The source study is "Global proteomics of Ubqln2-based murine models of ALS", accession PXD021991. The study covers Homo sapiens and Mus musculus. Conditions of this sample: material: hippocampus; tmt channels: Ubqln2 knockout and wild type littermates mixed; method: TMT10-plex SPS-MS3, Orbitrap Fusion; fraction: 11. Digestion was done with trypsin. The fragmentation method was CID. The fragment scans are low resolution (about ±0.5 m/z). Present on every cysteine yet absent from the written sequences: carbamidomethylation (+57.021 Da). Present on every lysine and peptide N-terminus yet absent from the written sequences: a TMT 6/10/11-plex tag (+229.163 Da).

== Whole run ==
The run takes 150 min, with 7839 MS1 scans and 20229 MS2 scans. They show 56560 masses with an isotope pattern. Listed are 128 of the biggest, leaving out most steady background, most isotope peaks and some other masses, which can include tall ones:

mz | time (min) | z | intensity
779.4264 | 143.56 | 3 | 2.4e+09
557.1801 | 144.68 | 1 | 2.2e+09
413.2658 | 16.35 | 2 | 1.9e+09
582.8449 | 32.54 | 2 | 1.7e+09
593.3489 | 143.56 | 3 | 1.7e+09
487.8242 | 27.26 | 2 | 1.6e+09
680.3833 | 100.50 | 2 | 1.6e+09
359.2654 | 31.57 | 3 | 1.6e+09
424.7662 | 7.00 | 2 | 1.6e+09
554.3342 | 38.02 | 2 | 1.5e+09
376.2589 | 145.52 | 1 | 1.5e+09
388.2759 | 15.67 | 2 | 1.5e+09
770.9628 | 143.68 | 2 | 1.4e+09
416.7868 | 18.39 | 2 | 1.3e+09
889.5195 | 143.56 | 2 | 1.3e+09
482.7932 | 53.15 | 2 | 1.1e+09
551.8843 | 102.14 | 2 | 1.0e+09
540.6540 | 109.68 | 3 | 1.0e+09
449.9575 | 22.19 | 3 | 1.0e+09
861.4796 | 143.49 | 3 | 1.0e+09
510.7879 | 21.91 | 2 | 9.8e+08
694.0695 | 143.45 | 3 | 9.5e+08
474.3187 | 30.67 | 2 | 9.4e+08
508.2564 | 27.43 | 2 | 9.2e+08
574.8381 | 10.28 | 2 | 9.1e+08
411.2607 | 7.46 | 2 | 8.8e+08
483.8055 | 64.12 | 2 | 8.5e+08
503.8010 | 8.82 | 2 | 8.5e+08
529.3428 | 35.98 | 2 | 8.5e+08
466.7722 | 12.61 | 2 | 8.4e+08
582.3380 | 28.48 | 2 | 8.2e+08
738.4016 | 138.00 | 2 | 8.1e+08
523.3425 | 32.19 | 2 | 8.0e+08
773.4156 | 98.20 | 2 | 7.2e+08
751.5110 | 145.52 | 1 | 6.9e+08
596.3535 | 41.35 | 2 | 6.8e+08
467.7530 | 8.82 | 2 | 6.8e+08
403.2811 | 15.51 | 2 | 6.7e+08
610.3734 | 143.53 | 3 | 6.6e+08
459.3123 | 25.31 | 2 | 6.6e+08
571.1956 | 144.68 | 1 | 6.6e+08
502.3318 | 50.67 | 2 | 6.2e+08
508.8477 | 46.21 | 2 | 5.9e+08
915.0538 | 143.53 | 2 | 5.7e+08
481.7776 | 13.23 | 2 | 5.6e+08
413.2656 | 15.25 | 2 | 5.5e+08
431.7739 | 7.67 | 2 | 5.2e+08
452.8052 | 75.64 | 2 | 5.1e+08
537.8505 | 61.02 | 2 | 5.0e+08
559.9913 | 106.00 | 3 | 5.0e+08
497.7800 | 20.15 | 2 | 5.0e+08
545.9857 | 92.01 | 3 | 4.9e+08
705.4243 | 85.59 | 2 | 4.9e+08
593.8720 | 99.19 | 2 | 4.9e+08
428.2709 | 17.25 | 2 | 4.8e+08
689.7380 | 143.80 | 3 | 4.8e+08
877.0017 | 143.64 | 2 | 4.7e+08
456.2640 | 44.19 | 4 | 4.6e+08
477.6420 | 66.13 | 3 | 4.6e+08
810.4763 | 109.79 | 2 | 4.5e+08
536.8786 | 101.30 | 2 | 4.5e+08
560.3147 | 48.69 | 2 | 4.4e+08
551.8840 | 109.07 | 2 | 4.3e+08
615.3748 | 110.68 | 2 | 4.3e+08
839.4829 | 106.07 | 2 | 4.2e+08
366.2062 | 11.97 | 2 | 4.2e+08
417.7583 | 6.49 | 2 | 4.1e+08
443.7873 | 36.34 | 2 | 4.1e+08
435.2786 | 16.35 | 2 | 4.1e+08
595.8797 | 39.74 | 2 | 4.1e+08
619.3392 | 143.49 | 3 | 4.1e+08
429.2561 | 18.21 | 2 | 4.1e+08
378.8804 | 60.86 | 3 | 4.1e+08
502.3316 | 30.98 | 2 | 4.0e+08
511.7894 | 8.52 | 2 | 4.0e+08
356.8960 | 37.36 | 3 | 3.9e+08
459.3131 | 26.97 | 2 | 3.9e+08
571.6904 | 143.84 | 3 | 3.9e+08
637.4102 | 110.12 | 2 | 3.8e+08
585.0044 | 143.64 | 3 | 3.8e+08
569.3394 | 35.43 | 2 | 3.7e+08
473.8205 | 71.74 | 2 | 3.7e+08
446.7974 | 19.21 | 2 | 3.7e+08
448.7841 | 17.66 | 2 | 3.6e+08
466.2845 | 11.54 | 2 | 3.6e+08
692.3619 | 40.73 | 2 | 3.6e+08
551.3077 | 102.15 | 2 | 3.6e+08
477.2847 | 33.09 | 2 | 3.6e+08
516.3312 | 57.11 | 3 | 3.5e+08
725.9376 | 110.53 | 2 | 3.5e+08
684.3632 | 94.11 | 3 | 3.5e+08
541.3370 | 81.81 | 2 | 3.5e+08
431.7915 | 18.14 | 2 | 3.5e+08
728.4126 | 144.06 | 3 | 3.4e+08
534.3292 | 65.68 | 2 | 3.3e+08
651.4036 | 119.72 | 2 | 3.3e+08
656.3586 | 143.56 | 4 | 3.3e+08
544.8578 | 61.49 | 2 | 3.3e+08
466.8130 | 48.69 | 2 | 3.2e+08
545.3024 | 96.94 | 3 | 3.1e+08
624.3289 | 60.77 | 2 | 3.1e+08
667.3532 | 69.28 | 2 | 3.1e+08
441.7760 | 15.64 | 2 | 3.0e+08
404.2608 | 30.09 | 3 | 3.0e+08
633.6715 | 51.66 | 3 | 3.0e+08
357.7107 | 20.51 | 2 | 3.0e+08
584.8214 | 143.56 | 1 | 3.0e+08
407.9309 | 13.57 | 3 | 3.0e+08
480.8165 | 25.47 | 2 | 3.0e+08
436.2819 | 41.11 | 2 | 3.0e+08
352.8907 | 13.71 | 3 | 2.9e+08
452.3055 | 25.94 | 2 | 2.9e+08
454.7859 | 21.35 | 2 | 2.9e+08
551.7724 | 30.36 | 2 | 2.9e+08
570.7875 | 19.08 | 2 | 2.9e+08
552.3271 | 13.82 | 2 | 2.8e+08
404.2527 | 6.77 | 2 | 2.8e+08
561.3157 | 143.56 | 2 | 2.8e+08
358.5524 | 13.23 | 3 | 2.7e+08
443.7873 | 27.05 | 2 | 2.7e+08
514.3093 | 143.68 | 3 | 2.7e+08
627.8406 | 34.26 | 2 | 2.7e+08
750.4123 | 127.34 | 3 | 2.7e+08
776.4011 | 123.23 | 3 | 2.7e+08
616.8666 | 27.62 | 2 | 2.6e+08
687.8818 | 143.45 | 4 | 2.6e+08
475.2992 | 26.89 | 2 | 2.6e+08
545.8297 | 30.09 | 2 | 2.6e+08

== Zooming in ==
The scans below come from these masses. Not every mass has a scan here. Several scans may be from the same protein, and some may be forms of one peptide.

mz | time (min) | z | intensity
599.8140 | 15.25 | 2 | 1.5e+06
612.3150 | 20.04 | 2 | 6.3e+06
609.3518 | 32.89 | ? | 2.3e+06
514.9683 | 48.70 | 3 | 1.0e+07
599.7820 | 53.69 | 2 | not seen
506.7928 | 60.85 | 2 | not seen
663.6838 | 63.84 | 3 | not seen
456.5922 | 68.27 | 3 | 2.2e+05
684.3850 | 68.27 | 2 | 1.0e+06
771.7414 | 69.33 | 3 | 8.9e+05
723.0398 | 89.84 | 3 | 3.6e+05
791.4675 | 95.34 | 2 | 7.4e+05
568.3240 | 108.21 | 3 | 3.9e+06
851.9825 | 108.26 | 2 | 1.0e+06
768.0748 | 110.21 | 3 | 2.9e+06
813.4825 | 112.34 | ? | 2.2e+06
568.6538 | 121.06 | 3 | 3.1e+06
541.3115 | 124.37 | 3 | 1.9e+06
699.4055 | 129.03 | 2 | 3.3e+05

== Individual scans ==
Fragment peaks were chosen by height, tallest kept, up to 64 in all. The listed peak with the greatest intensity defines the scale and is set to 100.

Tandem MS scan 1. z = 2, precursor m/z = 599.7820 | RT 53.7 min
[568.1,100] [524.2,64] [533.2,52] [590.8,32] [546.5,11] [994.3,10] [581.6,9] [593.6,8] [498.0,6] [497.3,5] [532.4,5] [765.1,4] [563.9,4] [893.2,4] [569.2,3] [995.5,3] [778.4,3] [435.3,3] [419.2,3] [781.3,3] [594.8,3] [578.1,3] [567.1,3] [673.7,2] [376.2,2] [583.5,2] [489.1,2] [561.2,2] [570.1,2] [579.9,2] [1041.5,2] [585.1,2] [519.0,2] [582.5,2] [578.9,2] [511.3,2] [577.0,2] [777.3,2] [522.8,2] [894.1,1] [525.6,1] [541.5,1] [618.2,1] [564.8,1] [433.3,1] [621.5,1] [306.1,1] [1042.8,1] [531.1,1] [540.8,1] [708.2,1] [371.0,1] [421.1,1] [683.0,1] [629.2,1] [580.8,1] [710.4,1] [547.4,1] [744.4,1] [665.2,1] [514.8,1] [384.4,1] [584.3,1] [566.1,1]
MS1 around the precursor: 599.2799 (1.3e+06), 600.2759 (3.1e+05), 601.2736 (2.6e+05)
Ion assignments: none made
Call: no confident match

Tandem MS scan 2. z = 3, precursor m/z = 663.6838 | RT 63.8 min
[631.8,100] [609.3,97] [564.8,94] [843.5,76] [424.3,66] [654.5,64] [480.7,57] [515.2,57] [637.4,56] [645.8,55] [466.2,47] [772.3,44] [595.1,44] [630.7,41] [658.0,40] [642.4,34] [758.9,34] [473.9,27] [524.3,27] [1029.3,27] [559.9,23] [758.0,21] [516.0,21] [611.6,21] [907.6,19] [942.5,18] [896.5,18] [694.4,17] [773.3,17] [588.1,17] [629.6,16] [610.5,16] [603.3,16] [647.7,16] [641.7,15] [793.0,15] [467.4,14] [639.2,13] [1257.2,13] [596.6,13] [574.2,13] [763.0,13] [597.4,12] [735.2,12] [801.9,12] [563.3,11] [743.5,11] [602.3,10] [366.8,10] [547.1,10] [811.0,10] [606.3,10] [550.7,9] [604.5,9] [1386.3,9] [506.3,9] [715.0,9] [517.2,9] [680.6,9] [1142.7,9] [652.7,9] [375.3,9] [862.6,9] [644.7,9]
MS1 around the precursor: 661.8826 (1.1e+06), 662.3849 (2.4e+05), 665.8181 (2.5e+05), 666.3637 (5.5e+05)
Ion assignments: {"b4^2": 366.8, "b5^2": 424.3, "y4": 473.9, "b6^2": 480.7, "y10^2": 515.2, "b7^2": 524.3, "b8-H2O^2": 564.8, "b8^2": 574.2, "b3": 595.1, "y5": 602.3, "b9^2": 609.3, "b11^2": 694.4, "b12^2": 758.9, "y7": 772.3, "y7 iso1": 773.3, "b13-H2O^2": 793.0, "b13^2": 801.9, "y9 or b6-H2O": 942.5, "y10 or b7-H2O": 1029.3}
Call: VEHHDLSVAGLQSPDR
Estimated confidence: firm, 99%
From: Rho guanine nucleotide exchange factor 12 (Arhgef12, Q8R4H2)

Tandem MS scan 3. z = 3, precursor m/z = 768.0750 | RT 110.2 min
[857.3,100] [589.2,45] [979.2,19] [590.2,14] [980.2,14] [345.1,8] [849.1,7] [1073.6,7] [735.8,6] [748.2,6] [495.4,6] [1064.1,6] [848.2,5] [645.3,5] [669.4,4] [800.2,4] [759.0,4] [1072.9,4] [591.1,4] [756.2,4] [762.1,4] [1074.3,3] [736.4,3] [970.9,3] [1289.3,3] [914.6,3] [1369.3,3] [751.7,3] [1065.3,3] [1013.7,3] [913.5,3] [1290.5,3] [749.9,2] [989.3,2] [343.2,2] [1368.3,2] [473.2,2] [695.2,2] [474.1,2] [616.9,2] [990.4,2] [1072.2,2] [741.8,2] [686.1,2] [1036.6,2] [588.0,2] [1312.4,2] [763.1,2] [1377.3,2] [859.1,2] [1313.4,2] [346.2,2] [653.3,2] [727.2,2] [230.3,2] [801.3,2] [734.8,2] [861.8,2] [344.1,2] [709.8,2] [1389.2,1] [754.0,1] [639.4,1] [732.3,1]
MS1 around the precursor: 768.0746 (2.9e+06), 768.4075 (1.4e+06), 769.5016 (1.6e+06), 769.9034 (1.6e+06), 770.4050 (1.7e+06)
Ion assignments: none made
Call: unknown

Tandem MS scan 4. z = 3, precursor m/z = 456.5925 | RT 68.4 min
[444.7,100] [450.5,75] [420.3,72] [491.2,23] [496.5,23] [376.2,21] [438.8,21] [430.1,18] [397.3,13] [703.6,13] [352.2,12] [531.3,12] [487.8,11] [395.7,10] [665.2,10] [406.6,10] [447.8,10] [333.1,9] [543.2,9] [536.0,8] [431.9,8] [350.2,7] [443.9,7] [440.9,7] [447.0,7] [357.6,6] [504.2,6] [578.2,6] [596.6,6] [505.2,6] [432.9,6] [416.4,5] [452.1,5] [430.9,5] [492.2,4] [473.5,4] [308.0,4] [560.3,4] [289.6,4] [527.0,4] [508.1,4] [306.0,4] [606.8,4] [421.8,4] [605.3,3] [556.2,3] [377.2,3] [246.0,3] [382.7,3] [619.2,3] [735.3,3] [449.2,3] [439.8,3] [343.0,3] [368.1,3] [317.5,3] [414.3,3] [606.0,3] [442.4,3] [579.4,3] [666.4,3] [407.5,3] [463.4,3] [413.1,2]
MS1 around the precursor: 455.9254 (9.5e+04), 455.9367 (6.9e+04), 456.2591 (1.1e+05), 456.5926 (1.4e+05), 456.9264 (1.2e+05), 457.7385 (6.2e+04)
Ion assignments: {"y4^2": 333.1, "b4^2": 352.2, "y1": 376.2, "y1 iso1": 377.2, "b5^2": 395.7, "b2": 430.1, "precursor-H2O^3": 450.5, "b7-H2O^2": 487.8, "y2": 491.2, "y2 iso1": 492.2, "b7^2": 496.5, "b3": 543.2, "y3": 578.2, "y3 iso1": 579.4, "y4": 665.2, "y4 iso1": 666.4}
Call: ISICSSDK
Estimated confidence: firm, 99%
From: Histone deacetylase 1 (Hdac1, O09106)

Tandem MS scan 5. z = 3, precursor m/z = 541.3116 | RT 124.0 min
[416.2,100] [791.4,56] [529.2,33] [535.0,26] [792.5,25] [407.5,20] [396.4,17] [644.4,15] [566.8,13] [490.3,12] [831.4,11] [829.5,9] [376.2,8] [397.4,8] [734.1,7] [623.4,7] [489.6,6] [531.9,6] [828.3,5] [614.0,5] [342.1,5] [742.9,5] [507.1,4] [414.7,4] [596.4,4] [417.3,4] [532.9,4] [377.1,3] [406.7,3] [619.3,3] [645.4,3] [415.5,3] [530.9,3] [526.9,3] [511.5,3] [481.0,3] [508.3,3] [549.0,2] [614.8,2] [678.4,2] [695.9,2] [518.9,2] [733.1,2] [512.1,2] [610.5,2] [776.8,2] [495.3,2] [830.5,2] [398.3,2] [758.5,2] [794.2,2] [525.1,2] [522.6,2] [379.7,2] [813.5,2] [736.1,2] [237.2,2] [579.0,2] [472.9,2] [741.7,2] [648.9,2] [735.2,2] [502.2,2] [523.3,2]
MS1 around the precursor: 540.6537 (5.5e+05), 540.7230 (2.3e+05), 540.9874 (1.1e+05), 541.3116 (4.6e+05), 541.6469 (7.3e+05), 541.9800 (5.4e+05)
Ion assignments: {"y1": 376.2, "b5^2": 396.4, "y5^2": 416.2, "y2": 490.3, "b8^2": 566.8, "y3": 619.3, "b4": 644.4, "b4 iso1": 645.4, "b5": 791.4, "b5 iso1": 792.5, "y5": 831.4}
Call: SITLFPDENK
Estimated confidence: firm, 99%
From: Ryanodine receptor 2 (Ryr2, E9Q401)

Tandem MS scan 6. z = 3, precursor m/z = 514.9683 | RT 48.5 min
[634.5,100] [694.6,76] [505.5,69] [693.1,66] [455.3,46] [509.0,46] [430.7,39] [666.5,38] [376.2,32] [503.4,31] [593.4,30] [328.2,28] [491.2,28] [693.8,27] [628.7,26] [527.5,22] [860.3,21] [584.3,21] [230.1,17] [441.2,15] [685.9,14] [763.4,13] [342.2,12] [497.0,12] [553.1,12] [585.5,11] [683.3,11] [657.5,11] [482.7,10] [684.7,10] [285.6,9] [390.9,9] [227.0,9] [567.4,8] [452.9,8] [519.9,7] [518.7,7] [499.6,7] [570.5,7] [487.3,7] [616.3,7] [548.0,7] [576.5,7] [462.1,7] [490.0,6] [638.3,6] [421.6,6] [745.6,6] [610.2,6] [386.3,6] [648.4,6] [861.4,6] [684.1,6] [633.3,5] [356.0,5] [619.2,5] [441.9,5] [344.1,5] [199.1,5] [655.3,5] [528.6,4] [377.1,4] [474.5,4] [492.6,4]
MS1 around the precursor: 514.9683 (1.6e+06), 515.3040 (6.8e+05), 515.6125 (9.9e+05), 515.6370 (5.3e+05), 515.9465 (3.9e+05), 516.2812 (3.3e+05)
Ion assignments: {"b3^2": 285.6, "b4^2": 342.2, "y1": 376.2, "y1 iso1": 377.1, "b1": 386.3, "b5^2": 390.9, "y5^2": 430.7, "b6^2 or a2": 455.3, "y2": 505.5, "precursor-H2O^3": 509.0, "b7^2": 519.9, "b8^2": 584.3, "y3": 634.5, "b4": 683.3, "b4 iso1": 684.1, "y4": 763.4, "y5": 860.3, "y5 iso1": 861.4}
Call: RPSLPEEEK
Estimated confidence: firm, 99%
From: Adhesion G protein-coupled receptor B1 (Adgrb1, Q3UHD1)

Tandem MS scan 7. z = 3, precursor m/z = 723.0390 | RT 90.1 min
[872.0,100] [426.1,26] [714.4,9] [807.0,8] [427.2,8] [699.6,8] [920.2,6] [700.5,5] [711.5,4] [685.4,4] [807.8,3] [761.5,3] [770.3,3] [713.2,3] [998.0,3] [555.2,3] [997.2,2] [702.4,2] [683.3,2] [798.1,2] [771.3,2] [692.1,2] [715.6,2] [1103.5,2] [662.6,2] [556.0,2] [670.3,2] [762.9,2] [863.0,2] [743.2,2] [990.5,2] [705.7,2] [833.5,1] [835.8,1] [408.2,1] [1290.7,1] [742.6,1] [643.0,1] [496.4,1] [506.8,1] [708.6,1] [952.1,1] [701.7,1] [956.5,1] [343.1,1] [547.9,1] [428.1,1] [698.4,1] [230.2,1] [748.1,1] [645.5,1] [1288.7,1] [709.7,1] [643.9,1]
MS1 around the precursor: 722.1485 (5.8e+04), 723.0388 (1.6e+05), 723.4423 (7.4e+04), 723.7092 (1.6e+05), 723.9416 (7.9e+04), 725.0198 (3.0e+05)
Ion assignments: {"y4": 426.1, "y4 iso1": 427.2, "y5": 555.2, "y6": 683.3, "b11^2": 699.6, "y7": 770.3, "b13^2": 807.0, "b17^2": 997.2}
Call: HTGEIMLTGDLSQEPPGR
Estimated confidence: firm, 99%
From: Protocadherin-8 (Pcdh8, Q7TSK3)

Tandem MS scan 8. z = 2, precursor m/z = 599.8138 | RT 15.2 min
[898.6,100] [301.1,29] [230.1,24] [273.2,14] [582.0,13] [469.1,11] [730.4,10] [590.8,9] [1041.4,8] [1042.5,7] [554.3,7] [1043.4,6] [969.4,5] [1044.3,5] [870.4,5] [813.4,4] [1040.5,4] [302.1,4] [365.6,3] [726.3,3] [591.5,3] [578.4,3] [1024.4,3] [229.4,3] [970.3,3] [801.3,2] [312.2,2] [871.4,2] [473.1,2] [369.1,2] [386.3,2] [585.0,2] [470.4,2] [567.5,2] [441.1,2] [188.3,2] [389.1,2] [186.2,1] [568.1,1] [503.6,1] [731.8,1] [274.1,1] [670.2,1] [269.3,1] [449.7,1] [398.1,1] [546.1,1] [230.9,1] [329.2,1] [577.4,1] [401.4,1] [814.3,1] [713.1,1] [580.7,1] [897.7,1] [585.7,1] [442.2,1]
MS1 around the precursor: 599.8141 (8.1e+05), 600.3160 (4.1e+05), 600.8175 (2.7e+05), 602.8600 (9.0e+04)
Ion assignments: {"a1": 273.2, "b1": 301.1, "y3-NH3": 312.2, "y7^2": 365.6, "y4-NH3": 369.1, "y4": 386.3, "b3": 469.1, "y5": 473.1, "precursor-H2O^2": 590.8, "b5": 726.3, "y7": 730.4, "y8": 801.3, "b6": 813.4, "b6 iso1": 814.3, "b7": 870.4, "b7 iso1": 871.4, "y9": 898.6, "b9": 1024.4}
Call: APAPCSGPGR
Estimated confidence: firm, 99%
From: Adhesion G protein-coupled receptor B1 (Adgrb1, Q3UHD1)

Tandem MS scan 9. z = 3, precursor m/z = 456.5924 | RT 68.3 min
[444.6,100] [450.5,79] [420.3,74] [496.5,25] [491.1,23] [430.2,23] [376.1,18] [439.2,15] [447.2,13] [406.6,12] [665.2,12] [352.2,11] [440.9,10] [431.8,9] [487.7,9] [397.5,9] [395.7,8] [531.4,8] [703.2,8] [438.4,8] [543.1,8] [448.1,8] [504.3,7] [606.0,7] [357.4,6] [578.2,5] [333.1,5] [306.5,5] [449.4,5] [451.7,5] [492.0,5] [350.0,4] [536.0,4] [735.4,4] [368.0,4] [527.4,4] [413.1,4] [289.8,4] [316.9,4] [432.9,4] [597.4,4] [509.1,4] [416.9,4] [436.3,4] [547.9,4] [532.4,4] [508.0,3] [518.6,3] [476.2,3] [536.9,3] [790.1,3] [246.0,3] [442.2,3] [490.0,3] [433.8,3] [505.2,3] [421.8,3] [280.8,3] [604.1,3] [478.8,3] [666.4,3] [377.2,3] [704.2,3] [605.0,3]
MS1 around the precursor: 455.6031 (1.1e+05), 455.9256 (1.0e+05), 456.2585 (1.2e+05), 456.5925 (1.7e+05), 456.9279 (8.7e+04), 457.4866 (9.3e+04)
The same precursor as scan 4 and at about the same time. Recurring here: scan 4's b3, b4^2, b5^2, b7^2, y1, y2, y3 and y4.
Ion assignments: {"b4^2": 352.2, "y1": 376.1, "y1 iso1": 377.2, "b5^2": 395.7, "b2": 430.2, "b6^2": 439.2, "precursor-H2O^3": 450.5, "b7-H2O^2": 487.7, "y2": 491.1, "y2 iso1": 492.0, "b7^2": 496.5, "b3": 543.1, "y3": 578.2, "y4": 665.2, "y4 iso1": 666.4, "b4": 703.2, "b4 iso1": 704.2}
Call: ISICSSDK
Estimated confidence: firm, 98%
From: Histone deacetylase 1 (Hdac1, O09106)

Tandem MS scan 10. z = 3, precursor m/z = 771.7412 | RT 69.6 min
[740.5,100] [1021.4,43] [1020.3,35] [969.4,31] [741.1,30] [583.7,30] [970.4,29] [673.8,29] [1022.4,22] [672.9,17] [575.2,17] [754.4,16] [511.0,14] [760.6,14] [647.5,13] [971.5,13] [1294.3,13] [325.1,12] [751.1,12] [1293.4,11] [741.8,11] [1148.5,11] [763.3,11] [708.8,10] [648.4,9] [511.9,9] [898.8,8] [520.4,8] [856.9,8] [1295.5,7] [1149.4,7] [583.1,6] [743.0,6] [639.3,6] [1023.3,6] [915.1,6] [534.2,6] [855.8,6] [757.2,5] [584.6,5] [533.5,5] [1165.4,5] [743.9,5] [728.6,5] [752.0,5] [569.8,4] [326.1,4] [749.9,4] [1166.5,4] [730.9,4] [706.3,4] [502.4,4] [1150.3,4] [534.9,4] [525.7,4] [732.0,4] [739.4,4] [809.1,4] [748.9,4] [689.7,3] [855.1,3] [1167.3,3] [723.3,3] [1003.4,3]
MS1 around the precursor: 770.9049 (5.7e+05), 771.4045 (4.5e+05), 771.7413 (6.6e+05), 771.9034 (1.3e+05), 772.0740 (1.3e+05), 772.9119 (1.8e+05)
Ion assignments: {"y8^2": 511.0, "y3": 520.4, "y9^2": 575.2, "b9^2": 583.7, "b10^2": 647.5, "y11^2": 672.9, "b7 or b17^2": 969.4, "y8-NH3": 1003.4, "y8": 1020.3, "y9": 1148.5, "y9 iso1": 1149.4, "b9": 1165.4, "b9 iso1": 1166.5, "b10": 1293.4}
Call: APESQINPVQPDSNSSGK
Estimated confidence: good, 90%
From: Low-density lipoprotein receptor-related protein 11 (Lrp11, Q8CB67)

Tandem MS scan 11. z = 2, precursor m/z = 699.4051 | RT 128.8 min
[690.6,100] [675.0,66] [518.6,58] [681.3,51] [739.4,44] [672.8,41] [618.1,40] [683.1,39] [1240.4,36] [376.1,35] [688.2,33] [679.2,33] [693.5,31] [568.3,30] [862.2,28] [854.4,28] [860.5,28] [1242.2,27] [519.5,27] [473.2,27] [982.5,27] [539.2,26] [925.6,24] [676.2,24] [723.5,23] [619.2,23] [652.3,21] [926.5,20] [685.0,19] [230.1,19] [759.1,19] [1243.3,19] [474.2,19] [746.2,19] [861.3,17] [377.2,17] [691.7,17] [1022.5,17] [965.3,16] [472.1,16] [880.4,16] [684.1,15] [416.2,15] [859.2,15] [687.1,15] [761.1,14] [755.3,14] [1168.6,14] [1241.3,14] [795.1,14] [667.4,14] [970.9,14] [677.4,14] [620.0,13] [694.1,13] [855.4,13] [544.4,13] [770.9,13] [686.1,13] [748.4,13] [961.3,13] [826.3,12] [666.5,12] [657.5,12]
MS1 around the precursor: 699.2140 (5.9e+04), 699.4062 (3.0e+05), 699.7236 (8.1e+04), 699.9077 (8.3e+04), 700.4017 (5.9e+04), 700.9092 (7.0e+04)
Ion assignments: {"y1": 376.1, "b1": 416.2, "y2": 539.2, "b2": 544.4, "y3": 652.3, "precursor-H2O^2": 690.6, "y4": 723.5, "b4": 746.2, "y5": 854.4, "y5 iso1": 855.4, "b5": 859.2, "y6": 982.5, "b6": 1022.5}
Call: WQMALYK
Estimated confidence: firm, 99%
From: Ryanodine receptor 2 (Ryr2, E9Q401)

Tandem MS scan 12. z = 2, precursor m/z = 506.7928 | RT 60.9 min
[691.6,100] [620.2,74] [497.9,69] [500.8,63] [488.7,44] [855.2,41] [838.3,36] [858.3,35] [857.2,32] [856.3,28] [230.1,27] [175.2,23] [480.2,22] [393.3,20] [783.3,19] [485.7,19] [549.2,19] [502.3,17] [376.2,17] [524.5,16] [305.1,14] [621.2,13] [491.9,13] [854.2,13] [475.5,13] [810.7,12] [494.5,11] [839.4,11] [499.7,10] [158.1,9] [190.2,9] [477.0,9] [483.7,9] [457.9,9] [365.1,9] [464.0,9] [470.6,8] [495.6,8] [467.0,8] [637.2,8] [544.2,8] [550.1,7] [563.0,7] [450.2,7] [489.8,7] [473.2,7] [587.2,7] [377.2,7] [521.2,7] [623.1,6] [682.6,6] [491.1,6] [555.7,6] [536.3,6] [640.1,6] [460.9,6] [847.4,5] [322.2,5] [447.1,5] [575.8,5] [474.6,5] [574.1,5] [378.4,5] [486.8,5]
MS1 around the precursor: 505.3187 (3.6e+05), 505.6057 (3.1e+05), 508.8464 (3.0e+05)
Ion assignments: {"y1-NH3": 158.1, "y1": 175.2, "y2-NH3": 305.1, "y2": 322.2, "a1": 365.1, "y3-NH3": 376.2, "y3 or b1": 393.3, "b2": 450.2, "y4": 464.0, "precursor-H2O^2": 497.9, "a3": 521.2, "b3": 549.2, "b3 iso1": 550.1, "y6": 620.2, "y6 iso1": 621.2, "b5": 691.6, "b6": 838.3, "b6 iso1": 839.4}
Call: YGVAAFR
Estimated confidence: firm, 98%
From: Regulator of G-protein signaling 8 (Rgs8, Q8BXT1)

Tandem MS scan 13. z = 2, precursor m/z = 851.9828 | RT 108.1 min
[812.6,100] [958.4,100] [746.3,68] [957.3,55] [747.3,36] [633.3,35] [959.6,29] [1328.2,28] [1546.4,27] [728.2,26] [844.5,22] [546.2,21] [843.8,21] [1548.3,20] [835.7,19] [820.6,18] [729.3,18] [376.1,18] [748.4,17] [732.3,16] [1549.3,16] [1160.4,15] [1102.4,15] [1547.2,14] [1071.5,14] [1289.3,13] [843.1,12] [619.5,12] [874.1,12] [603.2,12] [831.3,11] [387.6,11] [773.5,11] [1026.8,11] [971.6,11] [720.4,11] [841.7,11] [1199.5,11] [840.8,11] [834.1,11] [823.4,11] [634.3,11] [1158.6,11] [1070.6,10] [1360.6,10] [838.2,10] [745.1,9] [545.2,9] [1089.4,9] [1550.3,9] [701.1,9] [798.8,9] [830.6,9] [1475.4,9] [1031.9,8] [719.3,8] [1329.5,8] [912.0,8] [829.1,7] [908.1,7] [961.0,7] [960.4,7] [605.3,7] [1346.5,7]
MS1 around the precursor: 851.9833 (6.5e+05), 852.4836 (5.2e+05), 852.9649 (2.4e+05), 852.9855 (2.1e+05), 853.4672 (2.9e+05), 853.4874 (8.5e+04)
Ion assignments: {"y1": 376.1, "b3": 546.2, "a4": 605.3, "b4": 633.3, "b4 iso1": 634.3, "b5-H2O": 728.2, "y4": 732.3, "b5": 746.3, "b5 iso1": 747.3, "y6": 957.3, "b7": 971.6, "y7": 1070.6}
Call: NAMSLPQLNEK
Estimated confidence: firm, 99%
From: Cdc42 effector protein 4 (Cdc42ep4, Q9JM96)

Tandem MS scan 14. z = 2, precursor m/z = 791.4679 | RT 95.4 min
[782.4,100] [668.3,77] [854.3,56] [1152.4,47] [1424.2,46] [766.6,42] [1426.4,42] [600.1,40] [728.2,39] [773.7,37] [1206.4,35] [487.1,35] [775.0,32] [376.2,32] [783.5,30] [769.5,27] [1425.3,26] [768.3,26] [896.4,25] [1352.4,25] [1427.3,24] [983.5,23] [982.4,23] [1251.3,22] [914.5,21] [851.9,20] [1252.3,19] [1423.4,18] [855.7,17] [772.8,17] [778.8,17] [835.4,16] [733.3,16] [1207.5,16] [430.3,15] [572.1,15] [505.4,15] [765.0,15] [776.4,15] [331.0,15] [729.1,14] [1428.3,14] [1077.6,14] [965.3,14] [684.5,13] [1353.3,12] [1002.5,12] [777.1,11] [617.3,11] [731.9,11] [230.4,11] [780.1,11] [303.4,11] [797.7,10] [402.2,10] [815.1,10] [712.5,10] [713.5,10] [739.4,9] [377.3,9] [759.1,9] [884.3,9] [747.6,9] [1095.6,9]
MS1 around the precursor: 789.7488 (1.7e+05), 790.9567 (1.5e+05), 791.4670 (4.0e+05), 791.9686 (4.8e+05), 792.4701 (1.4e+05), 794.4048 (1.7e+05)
Ion assignments: {"b1": 331.0, "y1": 376.2, "y1 iso1": 377.3, "a2": 402.2, "b2": 430.3, "b3": 487.1, "a4": 572.1, "b4": 600.1, "y3": 668.3, "b5": 728.2, "b5 iso1": 729.1, "precursor-H2O^2": 782.4, "b6": 815.1, "y5": 854.3, "b7-H2O": 896.4, "b7": 914.5, "y6-NH3": 965.3, "y6": 982.4, "y7": 1095.6, "y8": 1152.4, "b9": 1206.4, "b9 iso1": 1207.5, "y9": 1251.3, "y9 iso1": 1252.3}
Call: TVGLQSVYEK
Estimated confidence: firm, 99%
From: Protocadherin-8 (Pcdh8, Q7TSK3)

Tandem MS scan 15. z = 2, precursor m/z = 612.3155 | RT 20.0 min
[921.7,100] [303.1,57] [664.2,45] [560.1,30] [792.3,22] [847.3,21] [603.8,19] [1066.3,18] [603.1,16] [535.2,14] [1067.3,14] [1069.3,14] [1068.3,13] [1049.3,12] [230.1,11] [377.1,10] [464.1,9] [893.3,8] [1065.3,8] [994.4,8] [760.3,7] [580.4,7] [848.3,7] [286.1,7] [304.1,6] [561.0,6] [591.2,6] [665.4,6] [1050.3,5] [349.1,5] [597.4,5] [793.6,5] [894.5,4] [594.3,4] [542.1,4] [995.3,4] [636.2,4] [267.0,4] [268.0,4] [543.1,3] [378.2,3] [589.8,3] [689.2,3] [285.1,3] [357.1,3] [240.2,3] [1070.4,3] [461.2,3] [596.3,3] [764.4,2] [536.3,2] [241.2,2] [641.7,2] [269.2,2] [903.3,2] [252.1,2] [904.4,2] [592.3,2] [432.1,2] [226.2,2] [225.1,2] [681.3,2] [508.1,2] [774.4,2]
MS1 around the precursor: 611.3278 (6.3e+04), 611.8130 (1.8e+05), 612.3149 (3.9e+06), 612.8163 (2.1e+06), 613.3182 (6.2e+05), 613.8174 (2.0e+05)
Ion assignments: {"y2-H2O": 285.1, "y2-NH3": 286.1, "y2": 303.1, "a1": 349.1, "b1": 377.1, "b1 iso1": 378.2, "y3": 432.1, "b2": 464.1, "b3": 535.2, "b3 iso1": 536.3, "y4": 560.1, "y4 iso1": 561.0, "precursor-H2O^2": 603.1, "a4": 636.2, "b4": 664.2, "b4 iso1": 665.4, "y5": 689.2, "y6": 760.3, "b5-H2O": 774.4, "b5": 792.3, "y7": 847.3, "y7 iso1": 848.3, "a6": 893.3, "b6-H2O": 903.3, "b7": 1049.3, "b7 iso1": 1050.3}
Call: FSAEQEQR
Estimated confidence: firm, 99%
From: OTU domain-containing protein 7A (Otud7a, Q8R554)

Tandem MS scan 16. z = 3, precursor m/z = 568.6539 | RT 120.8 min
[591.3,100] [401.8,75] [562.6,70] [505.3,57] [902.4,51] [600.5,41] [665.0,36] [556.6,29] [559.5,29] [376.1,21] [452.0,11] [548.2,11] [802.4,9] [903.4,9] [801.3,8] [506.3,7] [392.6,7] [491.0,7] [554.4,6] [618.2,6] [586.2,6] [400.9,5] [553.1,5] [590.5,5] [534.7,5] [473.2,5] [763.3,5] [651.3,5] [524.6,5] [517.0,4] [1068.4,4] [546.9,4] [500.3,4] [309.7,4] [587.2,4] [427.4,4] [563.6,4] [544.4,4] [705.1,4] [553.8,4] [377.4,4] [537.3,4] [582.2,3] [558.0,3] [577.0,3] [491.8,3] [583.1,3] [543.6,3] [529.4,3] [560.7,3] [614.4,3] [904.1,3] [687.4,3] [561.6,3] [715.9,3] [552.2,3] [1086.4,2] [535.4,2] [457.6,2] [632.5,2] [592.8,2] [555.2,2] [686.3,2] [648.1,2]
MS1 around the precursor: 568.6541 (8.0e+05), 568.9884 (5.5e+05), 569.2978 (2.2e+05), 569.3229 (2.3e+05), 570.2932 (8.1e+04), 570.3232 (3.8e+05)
Ion assignments: {"y1": 376.1, "y5^2": 401.8, "y6^2 or b6^2": 452.0, "y2": 505.3, "y2 iso1": 506.3, "b8^2": 543.6, "b3-H2O": 555.2, "precursor-H2O^3": 562.6, "b9-H2O^2": 591.3, "b9^2": 600.5, "y3": 618.2, "b10^2": 665.0, "b4": 686.3, "b5": 801.3, "y5": 802.4, "b6": 902.4, "b8": 1086.4}
Call: DLDLDTPSIEK
Estimated confidence: firm, 99%
From: Ryanodine receptor 2 (Ryr2, E9Q401)

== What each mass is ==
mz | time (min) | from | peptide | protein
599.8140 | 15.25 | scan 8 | APAPCSGPGR | Adgrb1
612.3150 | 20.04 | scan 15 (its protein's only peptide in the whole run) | FSAEQEQR | Otud7a (rests on one peptide)
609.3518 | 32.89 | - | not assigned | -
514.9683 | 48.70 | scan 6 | RPSLPEEEK | Adgrb1
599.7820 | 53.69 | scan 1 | not assigned | -
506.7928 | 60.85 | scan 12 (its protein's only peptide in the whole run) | YGVAAFR | Rgs8 (rests on one peptide)
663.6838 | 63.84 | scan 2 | VEHHDLSVAGLQSPDR | Arhgef12
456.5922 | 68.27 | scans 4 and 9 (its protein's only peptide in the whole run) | ISICSSDK | Hdac1 (rests on one peptide)
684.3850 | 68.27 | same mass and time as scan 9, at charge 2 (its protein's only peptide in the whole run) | ISICSSDK | Hdac1 (rests on one peptide)
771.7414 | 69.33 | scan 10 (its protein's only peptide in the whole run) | APESQINPVQPDSNSSGK | Lrp11 (rests on one peptide)
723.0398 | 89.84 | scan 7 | HTGEIMLTGDLSQEPPGR | Pcdh8
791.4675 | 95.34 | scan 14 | TVGLQSVYEK | Pcdh8
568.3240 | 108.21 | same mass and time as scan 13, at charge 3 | NAMSLPQLNEK | Cdc42ep4
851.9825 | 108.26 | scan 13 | NAMSLPQLNEK | Cdc42ep4
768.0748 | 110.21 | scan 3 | not assigned | -
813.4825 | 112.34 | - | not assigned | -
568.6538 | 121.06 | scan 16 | DLDLDTPSIEK | Ryr2
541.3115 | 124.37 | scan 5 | SITLFPDENK | Ryr2
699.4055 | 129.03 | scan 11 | WQMALYK | Ryr2

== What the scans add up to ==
- Scans 5, 11 and 16: 3 peptides of Ryanodine receptor 2 (Ryr2, E9Q401). These scans cover residues 1736-1745, 2908-2918 and 3525-3531 of its 4966 residues.
- Scans 6 and 8: 2 peptides of Adhesion G protein-coupled receptor B1 (Adgrb1, Q3UHD1). These scans cover residues 89-98 and 1255-1263 of its 1582 residues.
- Scans 7 and 14: 2 peptides of Protocadherin-8 (Pcdh8, Q7TSK3). These scans cover residues 667-684 and 1010-1019 of its 1070 residues.